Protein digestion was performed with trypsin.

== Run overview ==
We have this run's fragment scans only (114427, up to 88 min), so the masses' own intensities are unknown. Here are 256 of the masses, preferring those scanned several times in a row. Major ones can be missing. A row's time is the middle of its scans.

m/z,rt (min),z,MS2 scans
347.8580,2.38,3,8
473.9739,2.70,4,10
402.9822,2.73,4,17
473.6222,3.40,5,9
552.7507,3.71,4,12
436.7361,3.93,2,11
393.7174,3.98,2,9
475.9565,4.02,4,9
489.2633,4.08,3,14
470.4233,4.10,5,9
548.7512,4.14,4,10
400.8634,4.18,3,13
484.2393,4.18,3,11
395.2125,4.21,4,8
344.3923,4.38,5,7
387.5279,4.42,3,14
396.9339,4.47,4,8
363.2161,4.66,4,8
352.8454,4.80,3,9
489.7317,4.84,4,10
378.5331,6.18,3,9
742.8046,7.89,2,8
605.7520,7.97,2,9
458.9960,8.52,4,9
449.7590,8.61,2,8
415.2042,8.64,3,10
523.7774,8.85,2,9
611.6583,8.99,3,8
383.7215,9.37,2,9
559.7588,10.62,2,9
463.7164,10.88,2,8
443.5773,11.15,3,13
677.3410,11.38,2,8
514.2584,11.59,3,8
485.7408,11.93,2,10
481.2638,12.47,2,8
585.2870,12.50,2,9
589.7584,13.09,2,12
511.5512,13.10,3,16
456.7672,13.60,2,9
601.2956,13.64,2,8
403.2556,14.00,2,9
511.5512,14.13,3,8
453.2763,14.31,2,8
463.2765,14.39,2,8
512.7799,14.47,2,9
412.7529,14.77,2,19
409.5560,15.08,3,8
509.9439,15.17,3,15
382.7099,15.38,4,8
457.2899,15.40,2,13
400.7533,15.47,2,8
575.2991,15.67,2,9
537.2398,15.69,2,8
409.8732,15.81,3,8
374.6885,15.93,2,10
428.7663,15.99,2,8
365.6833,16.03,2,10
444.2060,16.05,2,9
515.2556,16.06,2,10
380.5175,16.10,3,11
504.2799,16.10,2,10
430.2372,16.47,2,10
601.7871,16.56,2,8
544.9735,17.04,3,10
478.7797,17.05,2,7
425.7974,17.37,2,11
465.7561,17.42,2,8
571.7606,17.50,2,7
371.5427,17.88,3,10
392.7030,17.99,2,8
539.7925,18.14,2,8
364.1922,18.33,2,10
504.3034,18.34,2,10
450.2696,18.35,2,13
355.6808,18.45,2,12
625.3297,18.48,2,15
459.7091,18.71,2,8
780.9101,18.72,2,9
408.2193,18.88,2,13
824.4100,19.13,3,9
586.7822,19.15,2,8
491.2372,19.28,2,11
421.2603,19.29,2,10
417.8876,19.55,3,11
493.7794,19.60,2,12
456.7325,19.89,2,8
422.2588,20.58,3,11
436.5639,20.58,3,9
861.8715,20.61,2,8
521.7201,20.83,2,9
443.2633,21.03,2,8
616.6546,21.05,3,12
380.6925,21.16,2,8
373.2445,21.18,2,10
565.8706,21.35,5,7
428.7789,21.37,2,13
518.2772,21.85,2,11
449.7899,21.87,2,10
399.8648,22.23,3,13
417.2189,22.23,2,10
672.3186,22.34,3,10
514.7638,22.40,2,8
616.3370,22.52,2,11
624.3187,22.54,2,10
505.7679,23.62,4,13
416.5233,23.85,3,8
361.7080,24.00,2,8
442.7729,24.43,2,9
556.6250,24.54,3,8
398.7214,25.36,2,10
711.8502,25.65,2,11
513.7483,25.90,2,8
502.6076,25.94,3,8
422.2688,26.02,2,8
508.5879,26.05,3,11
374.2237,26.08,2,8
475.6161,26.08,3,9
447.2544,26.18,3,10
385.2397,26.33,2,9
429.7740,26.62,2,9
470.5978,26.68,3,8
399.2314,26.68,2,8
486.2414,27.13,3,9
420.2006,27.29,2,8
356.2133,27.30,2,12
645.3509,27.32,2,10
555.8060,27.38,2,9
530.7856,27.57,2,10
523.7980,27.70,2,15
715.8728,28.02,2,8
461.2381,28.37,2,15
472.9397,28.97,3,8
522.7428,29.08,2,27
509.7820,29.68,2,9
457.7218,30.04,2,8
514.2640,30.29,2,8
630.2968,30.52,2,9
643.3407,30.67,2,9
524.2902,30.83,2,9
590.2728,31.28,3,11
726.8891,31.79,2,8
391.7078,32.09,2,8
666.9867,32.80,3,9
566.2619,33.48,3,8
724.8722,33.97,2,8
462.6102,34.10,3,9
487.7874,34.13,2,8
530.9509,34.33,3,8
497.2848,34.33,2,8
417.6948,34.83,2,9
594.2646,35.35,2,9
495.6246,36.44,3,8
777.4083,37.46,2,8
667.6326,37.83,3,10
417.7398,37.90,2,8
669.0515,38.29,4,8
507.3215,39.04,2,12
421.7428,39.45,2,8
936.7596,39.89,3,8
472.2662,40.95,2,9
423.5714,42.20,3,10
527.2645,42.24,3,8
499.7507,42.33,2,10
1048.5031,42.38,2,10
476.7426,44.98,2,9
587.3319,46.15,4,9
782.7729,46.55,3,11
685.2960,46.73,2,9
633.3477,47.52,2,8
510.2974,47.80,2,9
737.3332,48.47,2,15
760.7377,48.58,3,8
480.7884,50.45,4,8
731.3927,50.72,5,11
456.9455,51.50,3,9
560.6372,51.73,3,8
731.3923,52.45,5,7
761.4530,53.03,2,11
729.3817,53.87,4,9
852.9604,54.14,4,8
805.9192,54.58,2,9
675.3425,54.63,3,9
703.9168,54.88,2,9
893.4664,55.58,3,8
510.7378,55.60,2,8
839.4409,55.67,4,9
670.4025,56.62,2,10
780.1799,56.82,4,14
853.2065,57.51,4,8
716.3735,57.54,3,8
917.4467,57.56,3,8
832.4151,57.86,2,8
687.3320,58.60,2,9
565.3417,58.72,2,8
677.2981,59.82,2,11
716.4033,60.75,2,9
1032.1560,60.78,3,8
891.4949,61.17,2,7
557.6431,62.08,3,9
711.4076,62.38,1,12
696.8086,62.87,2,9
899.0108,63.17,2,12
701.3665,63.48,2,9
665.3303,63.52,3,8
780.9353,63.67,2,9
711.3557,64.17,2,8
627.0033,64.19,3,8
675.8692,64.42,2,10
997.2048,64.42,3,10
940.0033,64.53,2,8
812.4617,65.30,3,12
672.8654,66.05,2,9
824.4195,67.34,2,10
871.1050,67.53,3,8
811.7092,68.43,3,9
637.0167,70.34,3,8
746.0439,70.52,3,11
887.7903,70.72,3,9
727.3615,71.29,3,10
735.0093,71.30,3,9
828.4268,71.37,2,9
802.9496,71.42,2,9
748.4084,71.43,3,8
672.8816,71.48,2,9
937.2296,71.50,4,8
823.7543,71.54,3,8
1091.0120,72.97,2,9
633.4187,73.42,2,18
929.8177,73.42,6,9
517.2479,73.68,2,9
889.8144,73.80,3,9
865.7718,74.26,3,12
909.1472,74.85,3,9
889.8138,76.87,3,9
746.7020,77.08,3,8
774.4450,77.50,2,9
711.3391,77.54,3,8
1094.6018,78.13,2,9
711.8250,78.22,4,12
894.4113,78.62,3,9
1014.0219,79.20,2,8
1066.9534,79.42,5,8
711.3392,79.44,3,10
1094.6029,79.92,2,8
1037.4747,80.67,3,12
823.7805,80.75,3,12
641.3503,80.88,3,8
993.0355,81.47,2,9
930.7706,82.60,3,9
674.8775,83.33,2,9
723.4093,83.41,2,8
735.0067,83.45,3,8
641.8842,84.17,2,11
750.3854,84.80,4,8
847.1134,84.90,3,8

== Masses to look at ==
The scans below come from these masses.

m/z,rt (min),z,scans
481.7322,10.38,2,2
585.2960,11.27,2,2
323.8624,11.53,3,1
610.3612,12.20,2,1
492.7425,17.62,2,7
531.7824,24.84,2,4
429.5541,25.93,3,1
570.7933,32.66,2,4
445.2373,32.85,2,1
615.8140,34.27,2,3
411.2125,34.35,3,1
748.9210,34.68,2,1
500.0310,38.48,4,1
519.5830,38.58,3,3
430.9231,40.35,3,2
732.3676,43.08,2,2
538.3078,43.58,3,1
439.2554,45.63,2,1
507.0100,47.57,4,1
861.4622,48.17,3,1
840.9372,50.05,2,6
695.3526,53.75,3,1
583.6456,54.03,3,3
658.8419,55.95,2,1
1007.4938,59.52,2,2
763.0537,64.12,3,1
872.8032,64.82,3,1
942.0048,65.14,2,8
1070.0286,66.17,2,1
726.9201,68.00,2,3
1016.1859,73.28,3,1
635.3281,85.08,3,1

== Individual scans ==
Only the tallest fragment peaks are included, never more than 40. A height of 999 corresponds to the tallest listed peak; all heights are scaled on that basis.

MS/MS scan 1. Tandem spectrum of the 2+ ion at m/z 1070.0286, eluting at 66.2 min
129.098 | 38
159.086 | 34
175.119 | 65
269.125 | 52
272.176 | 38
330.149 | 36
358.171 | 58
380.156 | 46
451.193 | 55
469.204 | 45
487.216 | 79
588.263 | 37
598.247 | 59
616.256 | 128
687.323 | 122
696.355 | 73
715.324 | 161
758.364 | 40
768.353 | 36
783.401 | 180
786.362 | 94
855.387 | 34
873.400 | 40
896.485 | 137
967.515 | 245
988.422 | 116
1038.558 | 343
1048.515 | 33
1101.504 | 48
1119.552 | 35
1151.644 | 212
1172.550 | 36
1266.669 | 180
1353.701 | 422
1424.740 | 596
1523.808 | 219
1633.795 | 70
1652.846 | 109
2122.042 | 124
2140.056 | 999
Proposed peptide: NKDTEGIMKAITNSEVEEK selected as M+3
Confidence: fair, 80%
Peak labels: b3 at 358.17 | b7 at 758.36 | b5 at 588.26 | y10 at 1119.55 | y9 at 1048.52

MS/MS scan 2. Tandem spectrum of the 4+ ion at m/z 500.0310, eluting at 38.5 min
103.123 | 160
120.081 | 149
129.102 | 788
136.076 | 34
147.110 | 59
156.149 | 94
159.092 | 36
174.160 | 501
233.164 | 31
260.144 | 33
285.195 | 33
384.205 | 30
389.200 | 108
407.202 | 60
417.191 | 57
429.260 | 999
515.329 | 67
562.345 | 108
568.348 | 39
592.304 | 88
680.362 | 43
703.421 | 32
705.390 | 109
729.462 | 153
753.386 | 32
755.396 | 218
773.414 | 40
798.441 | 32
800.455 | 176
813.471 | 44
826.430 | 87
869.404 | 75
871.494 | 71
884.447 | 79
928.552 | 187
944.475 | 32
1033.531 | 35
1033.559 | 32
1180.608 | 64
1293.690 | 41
Proposed peptide: KHNPLILFDNVISDKSR selected as M+1
Confidence: good, 85%
Peak labels: y14-NH3^2 at 800.46 | immonium F at 120.08 | y6 at 705.39 | y5 at 592.30 | y10 at 1180.61 | y11 at 1293.69 | y9 at 1033.53 | b6 at 703.42

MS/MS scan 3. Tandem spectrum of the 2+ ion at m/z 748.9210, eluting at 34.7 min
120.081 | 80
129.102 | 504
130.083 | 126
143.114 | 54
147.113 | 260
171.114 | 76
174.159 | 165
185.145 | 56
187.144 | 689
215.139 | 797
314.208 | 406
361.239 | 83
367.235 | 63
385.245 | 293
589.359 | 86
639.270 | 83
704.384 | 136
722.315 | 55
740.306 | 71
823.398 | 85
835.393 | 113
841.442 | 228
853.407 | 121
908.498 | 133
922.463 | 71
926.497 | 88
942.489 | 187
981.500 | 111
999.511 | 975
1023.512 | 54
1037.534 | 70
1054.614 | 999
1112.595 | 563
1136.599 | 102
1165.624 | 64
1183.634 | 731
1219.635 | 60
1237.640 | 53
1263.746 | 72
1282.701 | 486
Proposed peptide: TLVAIGTHDLDTIK
Confidence: firm, 99%
Peak labels: y9 at 999.51 | b2 at 215.14 | y11 at 1183.63 | a2 at 187.14 | y10 at 1112.60 | y1-H2O at 129.10 | y12 at 1282.70 | b3 at 314.21 | b4 at 385.25 | y1 at 147.11 | y7 at 841.44 | y8 at 942.49 | y6 at 704.38 | y9-H2O at 981.50 | b11 at 1136.60 | y5 at 589.36 | int. VA at 171.11 | y11-H2O at 1165.62 | b4-H2O at 367.24 | b12-H2O at 1219.64 | b12 at 1237.64

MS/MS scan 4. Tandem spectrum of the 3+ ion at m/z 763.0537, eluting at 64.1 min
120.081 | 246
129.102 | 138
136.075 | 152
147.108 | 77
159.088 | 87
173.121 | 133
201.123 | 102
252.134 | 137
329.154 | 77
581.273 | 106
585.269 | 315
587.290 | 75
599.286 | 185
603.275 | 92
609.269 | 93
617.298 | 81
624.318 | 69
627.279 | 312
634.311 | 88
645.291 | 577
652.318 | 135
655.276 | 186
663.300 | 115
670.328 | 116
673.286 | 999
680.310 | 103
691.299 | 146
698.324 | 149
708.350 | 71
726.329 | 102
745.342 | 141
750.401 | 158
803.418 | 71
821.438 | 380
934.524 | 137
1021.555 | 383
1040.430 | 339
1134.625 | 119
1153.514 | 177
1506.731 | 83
Proposed peptide: NKEEFYNDLISIANTTLSSK
Confidence: good, 90%
Peak labels: y10 at 1021.56 | y8 at 821.44 | b8 at 1040.43 | immonium F at 120.08 | b9 at 1153.51 | y7 at 750.40 | immonium Y at 136.08 | y1-H2O at 129.10 | y9 at 934.52 | y8-H2O at 803.42

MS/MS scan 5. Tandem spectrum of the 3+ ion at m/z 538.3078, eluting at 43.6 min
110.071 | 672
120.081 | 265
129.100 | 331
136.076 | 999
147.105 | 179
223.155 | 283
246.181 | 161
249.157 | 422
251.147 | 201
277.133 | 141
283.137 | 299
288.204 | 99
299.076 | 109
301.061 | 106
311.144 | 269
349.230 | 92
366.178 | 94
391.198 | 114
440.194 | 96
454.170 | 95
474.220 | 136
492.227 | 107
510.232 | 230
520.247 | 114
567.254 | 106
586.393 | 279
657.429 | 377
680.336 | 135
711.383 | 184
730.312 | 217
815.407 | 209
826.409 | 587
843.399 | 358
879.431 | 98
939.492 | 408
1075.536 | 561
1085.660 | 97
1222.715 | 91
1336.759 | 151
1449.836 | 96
Proposed peptide: YLGGHSDLLAGALVVK
Confidence: firm, 99%
Peak labels: immonium Y at 136.08 | immonium H at 110.07 | a2 at 249.16 | y7 at 657.43 | b8 at 843.40 | y6 at 586.39 | b7 at 730.31 | a8 at 815.41 | y2 at 246.18 | y14 at 1336.76 | b4 at 391.20 | y11 at 1085.66 | y15 at 1449.84 | y12 at 1222.72

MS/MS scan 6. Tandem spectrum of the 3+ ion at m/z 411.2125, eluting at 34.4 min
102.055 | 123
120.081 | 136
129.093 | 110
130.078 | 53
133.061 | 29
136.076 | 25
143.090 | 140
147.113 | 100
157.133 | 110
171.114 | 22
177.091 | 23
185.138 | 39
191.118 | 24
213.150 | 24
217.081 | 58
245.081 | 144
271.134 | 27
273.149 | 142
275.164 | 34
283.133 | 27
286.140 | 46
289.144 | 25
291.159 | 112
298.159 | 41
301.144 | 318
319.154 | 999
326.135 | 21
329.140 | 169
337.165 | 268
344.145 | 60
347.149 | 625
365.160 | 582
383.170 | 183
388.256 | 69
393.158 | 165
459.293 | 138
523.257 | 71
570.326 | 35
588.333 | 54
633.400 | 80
Proposed peptide: DEVADLEAAGIK selected as M+1
Confidence: good, 90%
Peak labels: y5 at 459.29 | immonium E at 102.06 | y1 at 147.11 | y4 at 388.26 | b3 at 344.15 | a2 at 217.08 | y6 at 588.33 | y6-H2O at 570.33 | b3-H2O at 326.14

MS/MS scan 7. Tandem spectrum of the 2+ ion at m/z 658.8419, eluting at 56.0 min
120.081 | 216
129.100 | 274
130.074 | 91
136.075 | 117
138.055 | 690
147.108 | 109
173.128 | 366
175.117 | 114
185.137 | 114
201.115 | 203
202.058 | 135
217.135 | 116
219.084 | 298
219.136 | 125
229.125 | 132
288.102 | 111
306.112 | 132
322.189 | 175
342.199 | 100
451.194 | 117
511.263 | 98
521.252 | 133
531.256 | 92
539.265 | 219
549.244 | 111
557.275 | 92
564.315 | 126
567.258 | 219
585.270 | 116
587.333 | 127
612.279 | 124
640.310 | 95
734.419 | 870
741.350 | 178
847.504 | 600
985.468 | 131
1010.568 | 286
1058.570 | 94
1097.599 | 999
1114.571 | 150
Proposed peptide: AM[Oxidation]SYIGLLEFR selected as M+1
Confidence: firm, 99%
Peak labels: y9 at 1097.60 | y6 at 734.42 | y7 at 847.50 | y8 at 1010.57 | immonium F at 120.08 | y2 at 322.19 | b3 at 306.11 | y4 at 564.32 | immonium Y at 136.08 | y1 at 175.12 | b3-H2O at 288.10

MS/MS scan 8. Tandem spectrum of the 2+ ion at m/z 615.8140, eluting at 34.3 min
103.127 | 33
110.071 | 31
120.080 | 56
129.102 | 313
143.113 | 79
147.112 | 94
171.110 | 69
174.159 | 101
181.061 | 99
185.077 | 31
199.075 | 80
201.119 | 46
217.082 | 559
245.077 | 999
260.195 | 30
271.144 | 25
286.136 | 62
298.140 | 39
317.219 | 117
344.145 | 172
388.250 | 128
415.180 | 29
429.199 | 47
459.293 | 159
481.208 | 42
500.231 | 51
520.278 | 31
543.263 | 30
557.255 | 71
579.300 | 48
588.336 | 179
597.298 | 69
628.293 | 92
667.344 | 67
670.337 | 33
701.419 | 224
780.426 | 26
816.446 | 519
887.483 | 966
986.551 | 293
Proposed peptide: DEVADLEAAGIK
Confidence: firm, 99%
Peak labels: b2 at 245.08 | y9 at 887.48 | a2 at 217.08 | y8 at 816.45 | y1-H2O at 129.10 | y10 at 986.55 | y7 at 701.42 | y6 at 588.34 | b3 at 344.15 | y5 at 459.29 | y3 at 317.22 | y1 at 147.11 | int. ADLE at 429.20 | y2 at 260.20 | b4 at 415.18

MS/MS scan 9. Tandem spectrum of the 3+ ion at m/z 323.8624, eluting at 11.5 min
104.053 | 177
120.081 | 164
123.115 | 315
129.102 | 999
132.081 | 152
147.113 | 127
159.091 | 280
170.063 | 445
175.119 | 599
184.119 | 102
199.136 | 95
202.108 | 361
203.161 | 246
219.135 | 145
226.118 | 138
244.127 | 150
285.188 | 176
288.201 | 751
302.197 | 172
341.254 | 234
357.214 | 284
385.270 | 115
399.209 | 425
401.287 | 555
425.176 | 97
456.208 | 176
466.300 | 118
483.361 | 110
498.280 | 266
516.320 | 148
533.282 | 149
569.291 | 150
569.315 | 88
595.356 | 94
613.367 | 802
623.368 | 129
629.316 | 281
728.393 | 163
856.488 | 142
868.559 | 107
Proposed peptide: LKDPDLLR
Confidence: firm, 99%
Peak labels: y5 at 613.37 | y2 at 288.20 | y1 at 175.12 | y3 at 401.29 | b3 at 357.21 | int. KDPD at 456.21 | y6 at 728.39 | b5 at 569.29 | y7 at 856.49 | y5-H2O at 595.36

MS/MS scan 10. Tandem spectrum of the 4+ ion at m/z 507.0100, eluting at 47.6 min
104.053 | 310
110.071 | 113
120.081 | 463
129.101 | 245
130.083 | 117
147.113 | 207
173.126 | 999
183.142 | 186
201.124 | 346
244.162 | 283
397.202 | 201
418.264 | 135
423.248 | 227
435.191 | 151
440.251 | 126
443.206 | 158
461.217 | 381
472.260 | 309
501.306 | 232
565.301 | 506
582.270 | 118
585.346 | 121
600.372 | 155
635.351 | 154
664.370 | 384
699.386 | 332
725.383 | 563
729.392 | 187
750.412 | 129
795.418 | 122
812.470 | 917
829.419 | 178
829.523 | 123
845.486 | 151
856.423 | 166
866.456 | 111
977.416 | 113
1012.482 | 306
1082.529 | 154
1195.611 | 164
Proposed peptide: LHAMEVFLSEHPEWIGK selected as M+2
Confidence: good, 90%
Peak labels: immonium F at 120.08 | immonium M at 104.05 | y1-H2O at 129.10 | y1 at 147.11 | y6 at 729.39 | y10 at 1195.61 | y9 at 1082.53 | b5 at 582.27 | immonium H at 110.07 | y7 at 866.46

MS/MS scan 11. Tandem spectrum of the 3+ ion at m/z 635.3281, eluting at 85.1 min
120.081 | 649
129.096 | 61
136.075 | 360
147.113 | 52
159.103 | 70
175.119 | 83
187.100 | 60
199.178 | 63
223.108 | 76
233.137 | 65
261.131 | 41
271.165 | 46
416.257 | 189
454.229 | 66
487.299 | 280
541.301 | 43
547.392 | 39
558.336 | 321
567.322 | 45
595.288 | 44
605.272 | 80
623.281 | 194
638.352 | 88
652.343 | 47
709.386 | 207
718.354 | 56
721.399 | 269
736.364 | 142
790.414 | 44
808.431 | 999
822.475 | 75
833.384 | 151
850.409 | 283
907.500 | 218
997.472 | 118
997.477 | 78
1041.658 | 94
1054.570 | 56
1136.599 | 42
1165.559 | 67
Proposed peptide: PYGGTFLNFVSYAAGALR
Confidence: firm, 99%
Peak labels: y8 at 808.43 | immonium F at 120.08 | immonium Y at 136.08 | y6 at 558.34 | b8 at 850.41 | y5 at 487.30 | y7 at 721.40 | y9 at 907.50 | b6 at 623.28 | y4 at 416.26 | b8-NH3 at 833.38 | b7 at 736.36 | y1 at 175.12 | b6-H2O at 605.27 | b9 at 997.48 | b11-H2O at 1165.56 | b7-H2O at 718.35 | y10 at 1054.57 | a6 at 595.29 | y8-H2O at 790.41

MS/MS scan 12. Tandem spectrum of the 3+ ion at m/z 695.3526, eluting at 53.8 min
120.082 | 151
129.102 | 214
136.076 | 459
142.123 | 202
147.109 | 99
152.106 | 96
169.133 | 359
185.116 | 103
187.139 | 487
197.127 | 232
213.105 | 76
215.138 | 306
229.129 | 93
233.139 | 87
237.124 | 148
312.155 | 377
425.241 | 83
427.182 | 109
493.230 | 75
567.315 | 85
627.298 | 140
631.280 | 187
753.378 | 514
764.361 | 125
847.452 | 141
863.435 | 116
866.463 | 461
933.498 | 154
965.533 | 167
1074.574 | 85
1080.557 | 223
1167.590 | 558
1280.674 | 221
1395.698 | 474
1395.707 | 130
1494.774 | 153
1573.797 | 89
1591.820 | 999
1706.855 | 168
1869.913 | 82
Proposed peptide: LTYDPVDLSDVLGEEYKK
Confidence: firm, 99%
Peak labels: y14 at 1591.82 | y10 at 1167.59 | y6 at 753.38 | y12 at 1395.70 | y7 at 866.46 | immonium Y at 136.08 | int. DPV at 312.16 | b2 at 215.14 | b2-H2O at 197.13 | y9 at 1080.56 | y11 at 1280.67 | y1-H2O at 129.10 | y15 at 1706.86 | y8 at 965.53 | y13 at 1494.77 | int. PVDLSD at 627.30 | int. DPVD at 427.18 | y4 at 567.32 | int. PVDL at 425.24 | y16 at 1869.91 | b4 at 493.23

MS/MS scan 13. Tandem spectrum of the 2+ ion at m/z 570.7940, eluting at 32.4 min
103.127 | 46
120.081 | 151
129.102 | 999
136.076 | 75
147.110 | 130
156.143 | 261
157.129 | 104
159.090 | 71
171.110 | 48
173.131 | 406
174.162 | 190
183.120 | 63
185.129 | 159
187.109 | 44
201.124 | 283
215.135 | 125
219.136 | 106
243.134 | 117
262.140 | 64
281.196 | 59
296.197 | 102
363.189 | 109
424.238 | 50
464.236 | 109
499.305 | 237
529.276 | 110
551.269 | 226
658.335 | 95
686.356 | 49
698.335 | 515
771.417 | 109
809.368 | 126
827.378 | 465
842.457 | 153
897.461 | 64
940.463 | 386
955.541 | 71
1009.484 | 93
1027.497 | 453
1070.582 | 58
Proposed peptide: LSLEFSTTDK
Confidence: firm, 99%
Peak labels: y1-H2O at 129.10 | y6 at 698.34 | y7 at 827.38 | y9 at 1027.50 | a2 at 173.13 | y8 at 940.46 | b2 at 201.12 | y5 at 551.27 | immonium F at 120.08 | y7-H2O at 809.37 | int. LE at 243.13 | y3 at 363.19 | y4 at 464.24 | b3-H2O at 296.20 | y9-H2O at 1009.48 | y2 at 262.14

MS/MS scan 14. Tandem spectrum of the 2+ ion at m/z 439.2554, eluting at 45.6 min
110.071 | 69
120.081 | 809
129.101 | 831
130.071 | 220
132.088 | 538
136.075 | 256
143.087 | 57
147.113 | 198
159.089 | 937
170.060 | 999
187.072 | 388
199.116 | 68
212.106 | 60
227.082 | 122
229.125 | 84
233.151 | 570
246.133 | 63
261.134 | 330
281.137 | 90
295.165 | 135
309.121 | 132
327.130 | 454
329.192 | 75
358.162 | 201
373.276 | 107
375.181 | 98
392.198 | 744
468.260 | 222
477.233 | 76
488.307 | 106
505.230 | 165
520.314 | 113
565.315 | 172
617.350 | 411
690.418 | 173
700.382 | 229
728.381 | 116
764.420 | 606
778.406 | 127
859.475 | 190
Proposed peptide: LFEDLIK
Confidence: good, 95%
Peak labels: y1-H2O at 129.10 | immonium F at 120.08 | y6 at 764.42 | y5 at 617.35 | int. EDL at 358.16 | y1 at 147.11 | b4 at 505.23 | y4 at 488.31 | a4 at 477.23

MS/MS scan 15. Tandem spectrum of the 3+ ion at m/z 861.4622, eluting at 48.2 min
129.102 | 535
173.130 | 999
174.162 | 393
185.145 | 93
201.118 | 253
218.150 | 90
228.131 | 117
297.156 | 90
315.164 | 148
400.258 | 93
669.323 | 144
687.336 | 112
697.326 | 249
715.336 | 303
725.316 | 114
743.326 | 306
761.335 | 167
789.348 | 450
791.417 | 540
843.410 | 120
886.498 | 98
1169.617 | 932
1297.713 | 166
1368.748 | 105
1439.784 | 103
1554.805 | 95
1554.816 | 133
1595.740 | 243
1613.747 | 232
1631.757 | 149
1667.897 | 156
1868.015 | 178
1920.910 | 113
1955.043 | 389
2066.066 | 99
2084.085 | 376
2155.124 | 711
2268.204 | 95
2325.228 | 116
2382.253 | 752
Proposed peptide: SIGGLAESSLIDAAKPADAENAGLIAK
Confidence: firm, 99%
Peak labels: a2 at 173.13 | y12 at 1169.62 | y25 at 2382.25 | y22 at 2155.12 | y1-H2O at 129.10 | y20 at 1955.04 | y21 at 2084.09 | y19 at 1868.02 | y13 at 1297.71 | y17 at 1667.90 | b4 at 315.16 | y16 at 1554.82 | y24 at 2325.23 | y14 at 1368.75 | y15 at 1439.78 | y21-H2O at 2066.07 | y9 at 886.50 | y23 at 2268.20 | b4-H2O at 297.16 | y2 at 218.15

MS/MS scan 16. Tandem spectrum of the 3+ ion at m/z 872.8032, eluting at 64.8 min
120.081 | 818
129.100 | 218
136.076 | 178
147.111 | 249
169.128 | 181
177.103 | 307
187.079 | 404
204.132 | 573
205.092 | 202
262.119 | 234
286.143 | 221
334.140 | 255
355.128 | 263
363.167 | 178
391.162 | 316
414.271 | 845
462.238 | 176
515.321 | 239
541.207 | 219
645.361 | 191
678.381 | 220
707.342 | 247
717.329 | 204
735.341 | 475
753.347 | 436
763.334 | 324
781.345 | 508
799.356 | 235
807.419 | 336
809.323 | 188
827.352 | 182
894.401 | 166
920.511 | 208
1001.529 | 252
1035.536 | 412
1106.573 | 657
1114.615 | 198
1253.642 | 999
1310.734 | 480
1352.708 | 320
Proposed peptide: FVQGTLIDGSSSLPVIDQLSNTPVK selected as M+1
Confidence: tentative, 60%
Peak labels: immonium F at 120.08 | y12 at 1310.73 | y9 at 1001.53 | y1 at 147.11 | y10 at 1114.62 | y6 at 645.36

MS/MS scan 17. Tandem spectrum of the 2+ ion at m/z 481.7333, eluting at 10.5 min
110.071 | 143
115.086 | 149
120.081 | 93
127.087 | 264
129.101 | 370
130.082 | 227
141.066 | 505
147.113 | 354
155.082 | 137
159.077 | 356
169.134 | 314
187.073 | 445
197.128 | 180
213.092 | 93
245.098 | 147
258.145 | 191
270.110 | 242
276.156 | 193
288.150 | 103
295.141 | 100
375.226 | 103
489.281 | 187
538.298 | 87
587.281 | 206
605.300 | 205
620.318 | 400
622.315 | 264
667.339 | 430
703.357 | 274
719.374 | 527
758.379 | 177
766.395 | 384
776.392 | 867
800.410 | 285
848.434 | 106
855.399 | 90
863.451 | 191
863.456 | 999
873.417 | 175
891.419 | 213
Proposed peptide: ADGPW[Trp->Kynurenin]GVEK
Confidence: good, 85%
Peak labels: y7 at 776.39 | y6 at 719.37 | b2 at 187.07 | y1-H2O at 129.10 | a2 at 159.08 | y1 at 147.11 | y5 at 622.32 | int. DGP at 270.11 | y8 at 891.42 | y5-NH3 at 605.30 | y2 at 276.16 | y2-H2O at 258.15 | y7-H2O at 758.38 | y8-H2O at 873.42 | y3 at 375.23

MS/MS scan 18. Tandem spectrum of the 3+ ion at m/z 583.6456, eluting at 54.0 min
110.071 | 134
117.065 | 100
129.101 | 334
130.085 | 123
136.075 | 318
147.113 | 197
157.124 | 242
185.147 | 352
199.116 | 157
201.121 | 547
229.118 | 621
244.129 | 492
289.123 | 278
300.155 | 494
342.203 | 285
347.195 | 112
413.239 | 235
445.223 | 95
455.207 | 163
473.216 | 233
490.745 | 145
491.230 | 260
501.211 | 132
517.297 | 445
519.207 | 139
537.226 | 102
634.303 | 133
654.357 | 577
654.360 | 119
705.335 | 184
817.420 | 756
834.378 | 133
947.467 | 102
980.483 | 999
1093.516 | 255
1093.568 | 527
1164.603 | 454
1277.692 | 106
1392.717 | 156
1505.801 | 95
Proposed peptide: SGVLDLALYYHGLAEK
Confidence: firm, 99%
Peak labels: y8 at 980.48 | y7 at 817.42 | int. LD at 229.12 | y6 at 654.36 | int. LD-CO at 201.12 | y9 at 1093.57 | int. DLA at 300.16 | b3 at 244.13 | y10 at 1164.60 | y5 at 517.30 | y1-H2O at 129.10 | immonium Y at 136.08 | int. LDL at 342.20 | int. LDLA at 413.24 | y1 at 147.11 | y12 at 1392.72 | y8^2 at 490.75 | immonium H at 110.07 | y1-NH3 at 130.09 | y3 at 347.20 | y11 at 1277.69 | a2 at 117.07 | y13 at 1505.80

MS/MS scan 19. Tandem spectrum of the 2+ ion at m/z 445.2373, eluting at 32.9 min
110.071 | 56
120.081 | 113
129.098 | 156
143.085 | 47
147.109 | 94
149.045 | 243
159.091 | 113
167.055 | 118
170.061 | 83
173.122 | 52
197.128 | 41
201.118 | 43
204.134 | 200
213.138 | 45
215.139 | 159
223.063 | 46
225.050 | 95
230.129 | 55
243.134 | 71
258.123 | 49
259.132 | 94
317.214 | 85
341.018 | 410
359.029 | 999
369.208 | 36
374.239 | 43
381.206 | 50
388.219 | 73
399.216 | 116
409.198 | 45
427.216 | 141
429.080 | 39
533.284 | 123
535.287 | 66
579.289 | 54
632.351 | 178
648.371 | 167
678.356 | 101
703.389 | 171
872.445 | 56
Proposed peptide: WAVGFGPR
Confidence: good, 90%
Peak labels: y6 at 632.35 | y7 at 703.39 | y5 at 533.28 | immonium W at 159.09 | immonium F at 120.08 | a2 at 230.13 | b2 at 258.12

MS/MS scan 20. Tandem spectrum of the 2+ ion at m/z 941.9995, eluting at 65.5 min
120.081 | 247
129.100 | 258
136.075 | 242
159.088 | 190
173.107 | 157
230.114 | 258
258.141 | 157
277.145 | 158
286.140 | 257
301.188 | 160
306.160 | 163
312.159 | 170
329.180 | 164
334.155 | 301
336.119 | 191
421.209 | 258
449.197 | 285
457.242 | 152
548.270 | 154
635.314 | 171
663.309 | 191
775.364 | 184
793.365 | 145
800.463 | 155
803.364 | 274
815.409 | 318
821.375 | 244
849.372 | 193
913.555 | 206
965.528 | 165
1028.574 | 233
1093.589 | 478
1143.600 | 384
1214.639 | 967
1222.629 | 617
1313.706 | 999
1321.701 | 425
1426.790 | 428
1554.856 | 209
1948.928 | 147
Proposed peptide: unidentified

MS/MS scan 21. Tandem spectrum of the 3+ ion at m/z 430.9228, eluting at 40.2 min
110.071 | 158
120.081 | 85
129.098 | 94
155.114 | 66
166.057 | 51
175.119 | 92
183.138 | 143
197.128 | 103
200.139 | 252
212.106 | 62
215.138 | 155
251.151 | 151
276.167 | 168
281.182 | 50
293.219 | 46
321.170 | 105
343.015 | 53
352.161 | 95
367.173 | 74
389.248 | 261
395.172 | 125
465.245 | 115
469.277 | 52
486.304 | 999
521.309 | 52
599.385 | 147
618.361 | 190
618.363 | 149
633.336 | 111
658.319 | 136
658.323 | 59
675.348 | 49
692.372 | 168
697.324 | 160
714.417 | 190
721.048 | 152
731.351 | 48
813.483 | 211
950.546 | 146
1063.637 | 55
Proposed peptide: NILHVDIPITR
Confidence: firm, 99%
Peak labels: y4 at 486.30 | y3 at 389.25 | a2 at 200.14 | y7 at 813.48 | y6 at 714.42 | b6 at 692.37 | y2 at 276.17 | immonium H at 110.07 | int. IT at 215.14 | int. LH at 251.15 | y5 at 599.39 | y8 at 950.55 | int. LHVD at 465.25 | int. IT-H2O at 197.13 | int. HVD at 352.16 | y1 at 175.12 | y9 at 1063.64 | y4-NH3 at 469.28 | b6-NH3 at 675.35

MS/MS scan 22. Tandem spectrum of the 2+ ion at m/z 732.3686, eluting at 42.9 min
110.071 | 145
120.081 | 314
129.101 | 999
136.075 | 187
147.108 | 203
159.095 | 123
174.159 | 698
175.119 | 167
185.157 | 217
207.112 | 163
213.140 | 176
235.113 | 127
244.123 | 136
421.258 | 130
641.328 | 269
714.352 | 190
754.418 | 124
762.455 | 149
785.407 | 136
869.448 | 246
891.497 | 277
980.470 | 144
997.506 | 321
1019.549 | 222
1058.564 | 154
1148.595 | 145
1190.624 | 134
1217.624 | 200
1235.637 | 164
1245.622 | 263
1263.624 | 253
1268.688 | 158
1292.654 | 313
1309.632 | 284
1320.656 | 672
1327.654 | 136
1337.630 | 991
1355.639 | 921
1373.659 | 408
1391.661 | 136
Proposed peptide: VSEEQEDLIVFR
Confidence: good, 90%
Peak labels: immonium F at 120.08 | y7 at 891.50 | y8 at 1019.55 | y1 at 175.12 | y6 at 762.46 | y9 at 1148.60 | y3 at 421.26

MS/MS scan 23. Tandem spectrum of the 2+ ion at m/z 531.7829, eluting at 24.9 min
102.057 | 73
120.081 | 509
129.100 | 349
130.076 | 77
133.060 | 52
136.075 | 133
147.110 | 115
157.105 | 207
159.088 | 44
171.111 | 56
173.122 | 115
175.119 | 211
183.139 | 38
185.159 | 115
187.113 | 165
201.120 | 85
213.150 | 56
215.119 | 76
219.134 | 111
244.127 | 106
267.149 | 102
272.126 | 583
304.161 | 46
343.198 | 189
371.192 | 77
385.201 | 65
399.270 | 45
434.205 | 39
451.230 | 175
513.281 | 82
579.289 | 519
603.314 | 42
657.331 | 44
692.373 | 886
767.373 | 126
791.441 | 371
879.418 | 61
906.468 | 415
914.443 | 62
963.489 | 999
Proposed peptide: VGDVIQFER
Confidence: firm, 99%
Peak labels: y8 at 963.49 | y5 at 692.37 | b3 at 272.13 | y4 at 579.29 | immonium F at 120.08 | y7 at 906.47 | y6 at 791.44 | a2 at 129.10 | y1 at 175.12 | a4 at 343.20 | y3 at 451.23 | a3 at 244.13 | b4 at 371.19 | immonium E at 102.06 | y2 at 304.16 | y3-NH3 at 434.21

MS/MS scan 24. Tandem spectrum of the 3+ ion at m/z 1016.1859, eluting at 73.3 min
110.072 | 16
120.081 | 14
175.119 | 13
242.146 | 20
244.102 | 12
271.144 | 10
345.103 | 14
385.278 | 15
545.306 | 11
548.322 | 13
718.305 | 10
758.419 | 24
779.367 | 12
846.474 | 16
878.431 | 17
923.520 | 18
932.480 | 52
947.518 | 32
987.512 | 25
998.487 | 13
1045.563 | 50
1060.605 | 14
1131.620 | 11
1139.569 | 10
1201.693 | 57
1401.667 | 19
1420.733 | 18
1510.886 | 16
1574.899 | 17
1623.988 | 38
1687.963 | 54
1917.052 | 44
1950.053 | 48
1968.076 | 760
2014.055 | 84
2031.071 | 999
Proposed peptide: LQLASTDYGNFLSNVSSDALTTTVIQER selected as M+3
Confidence: good, 85%
Peak labels: y8 at 947.52 | b2 at 242.15 | y13 at 1420.73 | y7 at 846.47 | y9 at 1060.61 | immonium F at 120.08 | y1 at 175.12 | y4 at 545.31 | y10 at 1131.62

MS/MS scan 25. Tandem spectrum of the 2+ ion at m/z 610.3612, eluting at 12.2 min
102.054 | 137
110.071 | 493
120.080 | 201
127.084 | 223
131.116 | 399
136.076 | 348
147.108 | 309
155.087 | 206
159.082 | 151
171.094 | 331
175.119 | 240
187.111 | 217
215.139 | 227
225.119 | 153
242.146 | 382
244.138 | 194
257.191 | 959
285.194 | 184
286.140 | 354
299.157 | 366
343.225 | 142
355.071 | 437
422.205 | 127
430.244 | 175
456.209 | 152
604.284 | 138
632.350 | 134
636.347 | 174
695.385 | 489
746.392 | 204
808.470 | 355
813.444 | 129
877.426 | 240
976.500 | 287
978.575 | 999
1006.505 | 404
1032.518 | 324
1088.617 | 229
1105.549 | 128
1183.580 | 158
Proposed peptide: LQGLIGHASPVK
Confidence: good, 90%
Peak labels: y10 at 978.58 | immonium H at 110.07 | y7 at 695.39 | b2 at 242.15 | y8 at 808.47 | y11-H2O at 1088.62 | b9-H2O^2 at 430.24 | b2-NH3 at 225.12

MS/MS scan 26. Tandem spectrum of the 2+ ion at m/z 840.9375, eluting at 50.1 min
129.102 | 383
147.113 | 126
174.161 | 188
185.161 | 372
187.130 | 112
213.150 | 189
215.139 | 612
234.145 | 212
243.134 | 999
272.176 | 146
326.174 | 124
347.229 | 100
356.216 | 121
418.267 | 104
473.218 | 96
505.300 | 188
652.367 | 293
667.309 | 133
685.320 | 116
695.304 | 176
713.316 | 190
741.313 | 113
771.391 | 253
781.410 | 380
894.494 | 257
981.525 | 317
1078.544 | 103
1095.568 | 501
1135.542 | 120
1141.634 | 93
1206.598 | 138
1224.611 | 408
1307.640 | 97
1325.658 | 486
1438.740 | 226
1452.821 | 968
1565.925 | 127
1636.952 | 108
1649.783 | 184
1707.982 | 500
Proposed peptide: LELTENSLEFSALSK
Confidence: firm, 99%
Peak labels: b2 at 243.13 | a2 at 215.14 | y10 at 1095.57 | y12 at 1325.66 | y11 at 1224.61 | y1-H2O at 129.10 | y7 at 781.41 | y9 at 981.53 | y6 at 652.37 | y8 at 894.49 | y13 at 1438.74 | y2 at 234.15 | y5 at 505.30 | y11-H2O at 1206.60 | y1 at 147.11 | b3 at 356.22 | y4 at 418.27 | y10-NH3 at 1078.54 | y3 at 347.23 | y12-H2O at 1307.64

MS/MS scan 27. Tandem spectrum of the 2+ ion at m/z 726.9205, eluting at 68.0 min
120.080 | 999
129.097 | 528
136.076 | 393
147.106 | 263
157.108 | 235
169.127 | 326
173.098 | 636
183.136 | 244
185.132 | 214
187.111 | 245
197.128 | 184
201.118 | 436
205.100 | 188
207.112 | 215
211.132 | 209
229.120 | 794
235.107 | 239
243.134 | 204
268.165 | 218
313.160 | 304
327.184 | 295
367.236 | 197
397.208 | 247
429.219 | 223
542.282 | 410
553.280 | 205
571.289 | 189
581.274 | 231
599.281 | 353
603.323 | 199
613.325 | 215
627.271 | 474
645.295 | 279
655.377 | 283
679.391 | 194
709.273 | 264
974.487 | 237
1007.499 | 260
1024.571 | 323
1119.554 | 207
Proposed peptide: VEIEAIAIQGPLVT
Confidence: tentative, 55%
Peak labels: b2 at 229.12 | b5 at 542.28 | b10 at 1024.57 | b6 at 655.38

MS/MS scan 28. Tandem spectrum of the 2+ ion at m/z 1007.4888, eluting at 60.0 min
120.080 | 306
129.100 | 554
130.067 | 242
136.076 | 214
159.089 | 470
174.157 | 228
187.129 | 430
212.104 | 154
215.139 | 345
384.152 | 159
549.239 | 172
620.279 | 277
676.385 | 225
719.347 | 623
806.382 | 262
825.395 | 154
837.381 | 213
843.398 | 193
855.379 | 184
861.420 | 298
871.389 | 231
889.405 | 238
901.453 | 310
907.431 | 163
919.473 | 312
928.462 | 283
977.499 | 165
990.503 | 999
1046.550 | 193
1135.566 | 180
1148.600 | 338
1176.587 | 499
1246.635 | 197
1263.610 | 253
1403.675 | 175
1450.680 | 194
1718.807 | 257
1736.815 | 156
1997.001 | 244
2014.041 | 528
Proposed peptide: AQDPHAVSLAWSADGQTLF
Confidence: good, 90%
Peak labels: b10 at 990.50 | b7 at 719.35 | b11 at 1176.59 | immonium W at 159.09 | int. TL at 215.14 | b9 at 919.47 | b9-H2O at 901.45 | immonium F at 120.08 | b6 at 620.28 | b8 at 806.38 | b12 at 1263.61 | b5 at 549.24

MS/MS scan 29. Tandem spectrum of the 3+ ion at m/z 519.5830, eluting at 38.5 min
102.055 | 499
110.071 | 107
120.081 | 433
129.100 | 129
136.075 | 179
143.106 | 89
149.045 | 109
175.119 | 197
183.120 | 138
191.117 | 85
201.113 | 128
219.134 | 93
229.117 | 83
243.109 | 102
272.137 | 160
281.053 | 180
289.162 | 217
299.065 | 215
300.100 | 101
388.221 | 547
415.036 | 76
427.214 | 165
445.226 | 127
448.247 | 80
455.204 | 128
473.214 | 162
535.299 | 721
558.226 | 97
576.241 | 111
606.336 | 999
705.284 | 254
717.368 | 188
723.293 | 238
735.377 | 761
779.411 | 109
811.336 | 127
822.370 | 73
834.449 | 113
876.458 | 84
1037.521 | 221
Proposed peptide: QNYSTEVEAFVNR
Confidence: firm, 99%
Peak labels: y5 at 606.34 | y6 at 735.38 | y4 at 535.30 | immonium E at 102.06 | immonium F at 120.08 | b6-H2O at 705.28 | b6 at 723.29 | y2 at 289.16 | y1 at 175.12 | y6-H2O at 717.37 | immonium Y at 136.08 | y2-NH3 at 272.14 | y7 at 834.45 | b5-H2O at 576.24 | b2 at 243.11 | int. EV at 229.12 | b7 at 822.37

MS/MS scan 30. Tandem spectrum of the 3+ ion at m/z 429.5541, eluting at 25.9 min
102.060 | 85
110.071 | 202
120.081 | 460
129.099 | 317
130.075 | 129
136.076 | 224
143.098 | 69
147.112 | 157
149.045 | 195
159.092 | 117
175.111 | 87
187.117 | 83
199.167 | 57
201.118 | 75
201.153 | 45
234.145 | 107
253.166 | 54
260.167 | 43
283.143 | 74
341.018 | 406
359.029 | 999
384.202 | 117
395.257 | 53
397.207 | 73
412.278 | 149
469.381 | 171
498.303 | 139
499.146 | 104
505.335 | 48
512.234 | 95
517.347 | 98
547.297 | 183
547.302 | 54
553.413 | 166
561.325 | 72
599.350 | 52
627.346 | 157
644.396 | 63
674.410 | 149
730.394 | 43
Proposed peptide: IRLDEFDYSK selected as M+1
Confidence: firm, 99%
Peak labels: immonium F at 120.08 | immonium Y at 136.08 | b5 at 627.35 | y1 at 147.11 | b4 at 498.30 | y2 at 234.15 | y4 at 512.23 | y3 at 397.21 | b2-NH3 at 253.17 | a5 at 599.35

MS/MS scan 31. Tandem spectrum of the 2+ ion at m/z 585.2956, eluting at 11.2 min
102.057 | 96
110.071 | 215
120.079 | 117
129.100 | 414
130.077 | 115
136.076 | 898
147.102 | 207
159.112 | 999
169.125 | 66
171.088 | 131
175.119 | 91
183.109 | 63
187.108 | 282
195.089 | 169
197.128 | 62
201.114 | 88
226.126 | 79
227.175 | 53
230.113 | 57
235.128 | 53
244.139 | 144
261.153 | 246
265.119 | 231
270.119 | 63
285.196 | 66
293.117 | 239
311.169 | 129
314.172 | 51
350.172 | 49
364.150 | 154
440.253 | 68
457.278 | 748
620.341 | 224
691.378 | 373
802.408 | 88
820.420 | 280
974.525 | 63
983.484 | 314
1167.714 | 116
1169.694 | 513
Proposed peptide: SVYEAYPVNK
Confidence: firm, 99%
Peak labels: a2 at 159.11 | immonium Y at 136.08 | y4 at 457.28 | y6 at 691.38 | y8 at 983.48 | b2 at 187.11 | y7 at 820.42 | y2 at 261.15 | y5 at 620.34 | int. YEA at 364.15 | int. PVN at 311.17 | y7-H2O at 802.41 | y4-NH3 at 440.25 | int. PV at 197.13 | b3 at 350.17

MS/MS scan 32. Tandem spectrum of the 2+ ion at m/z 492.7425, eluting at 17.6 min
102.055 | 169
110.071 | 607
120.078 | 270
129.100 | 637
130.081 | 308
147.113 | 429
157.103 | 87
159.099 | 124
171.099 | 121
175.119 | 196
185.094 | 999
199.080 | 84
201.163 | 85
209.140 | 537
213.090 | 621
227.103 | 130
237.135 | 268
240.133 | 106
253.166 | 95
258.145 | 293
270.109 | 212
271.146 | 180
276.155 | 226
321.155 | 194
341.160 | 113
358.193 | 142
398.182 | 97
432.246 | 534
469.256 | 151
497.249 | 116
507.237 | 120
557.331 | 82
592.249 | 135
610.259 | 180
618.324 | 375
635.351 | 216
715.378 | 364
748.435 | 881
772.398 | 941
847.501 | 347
Proposed peptide: [Delta:H(2)C(2)]-ADGPWGVEK
Confidence: good, 85%
Peak labels: a2 at 185.09 | y7 at 772.40 | b2 at 213.09 | y4 at 432.25 | y1 at 147.11 | y5 at 618.32 | y6 at 715.38 | y2-H2O at 258.15 | y2 at 276.16 | b3 at 270.11 | b6 at 610.26 | immonium E at 102.06 | y6^2 at 358.19 | b6-H2O at 592.25 | int. GPW at 341.16 | int. GPWG at 398.18

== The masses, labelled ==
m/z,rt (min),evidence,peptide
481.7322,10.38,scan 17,ADGPW[Trp->Kynurenin]GVEK
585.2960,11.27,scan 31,SVYEAYPVNK
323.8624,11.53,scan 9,LKDPDLLR
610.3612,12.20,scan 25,LQGLIGHASPVK
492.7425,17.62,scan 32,[Delta:H(2)C(2)]-ADGPWGVEK
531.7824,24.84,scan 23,VGDVIQFER
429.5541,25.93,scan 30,IRLDEFDYSK selected as M+1
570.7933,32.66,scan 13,LSLEFSTTDK
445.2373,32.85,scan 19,WAVGFGPR
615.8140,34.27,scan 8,DEVADLEAAGIK
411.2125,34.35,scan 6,DEVADLEAAGIK selected as M+1
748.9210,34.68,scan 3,TLVAIGTHDLDTIK
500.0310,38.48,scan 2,KHNPLILFDNVISDKSR selected as M+1
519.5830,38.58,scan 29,QNYSTEVEAFVNR
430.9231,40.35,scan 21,NILHVDIPITR
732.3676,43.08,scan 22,VSEEQEDLIVFR
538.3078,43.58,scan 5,YLGGHSDLLAGALVVK
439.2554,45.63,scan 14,LFEDLIK
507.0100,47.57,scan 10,LHAMEVFLSEHPEWIGK selected as M+2
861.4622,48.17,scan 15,SIGGLAESSLIDAAKPADAENAGLIAK
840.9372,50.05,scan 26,LELTENSLEFSALSK
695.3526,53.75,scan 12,LTYDPVDLSDVLGEEYKK
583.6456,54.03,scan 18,SGVLDLALYYHGLAEK
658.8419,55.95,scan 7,AM[Oxidation]SYIGLLEFR selected as M+1
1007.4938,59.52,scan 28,AQDPHAVSLAWSADGQTLF
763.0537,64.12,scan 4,NKEEFYNDLISIANTTLSSK
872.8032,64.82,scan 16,FVQGTLIDGSSSLPVIDQLSNTPVK selected as M+1 (uncertain)
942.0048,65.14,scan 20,no label
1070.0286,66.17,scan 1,NKDTEGIMKAITNSEVEEK selected as M+3 (uncertain)
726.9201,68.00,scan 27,VEIEAIAIQGPLVT (uncertain)
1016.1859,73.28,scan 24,LQLASTDYGNFLSNVSSDALTTTVIQER selected as M+3
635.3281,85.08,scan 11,PYGGTFLNFVSYAAGALR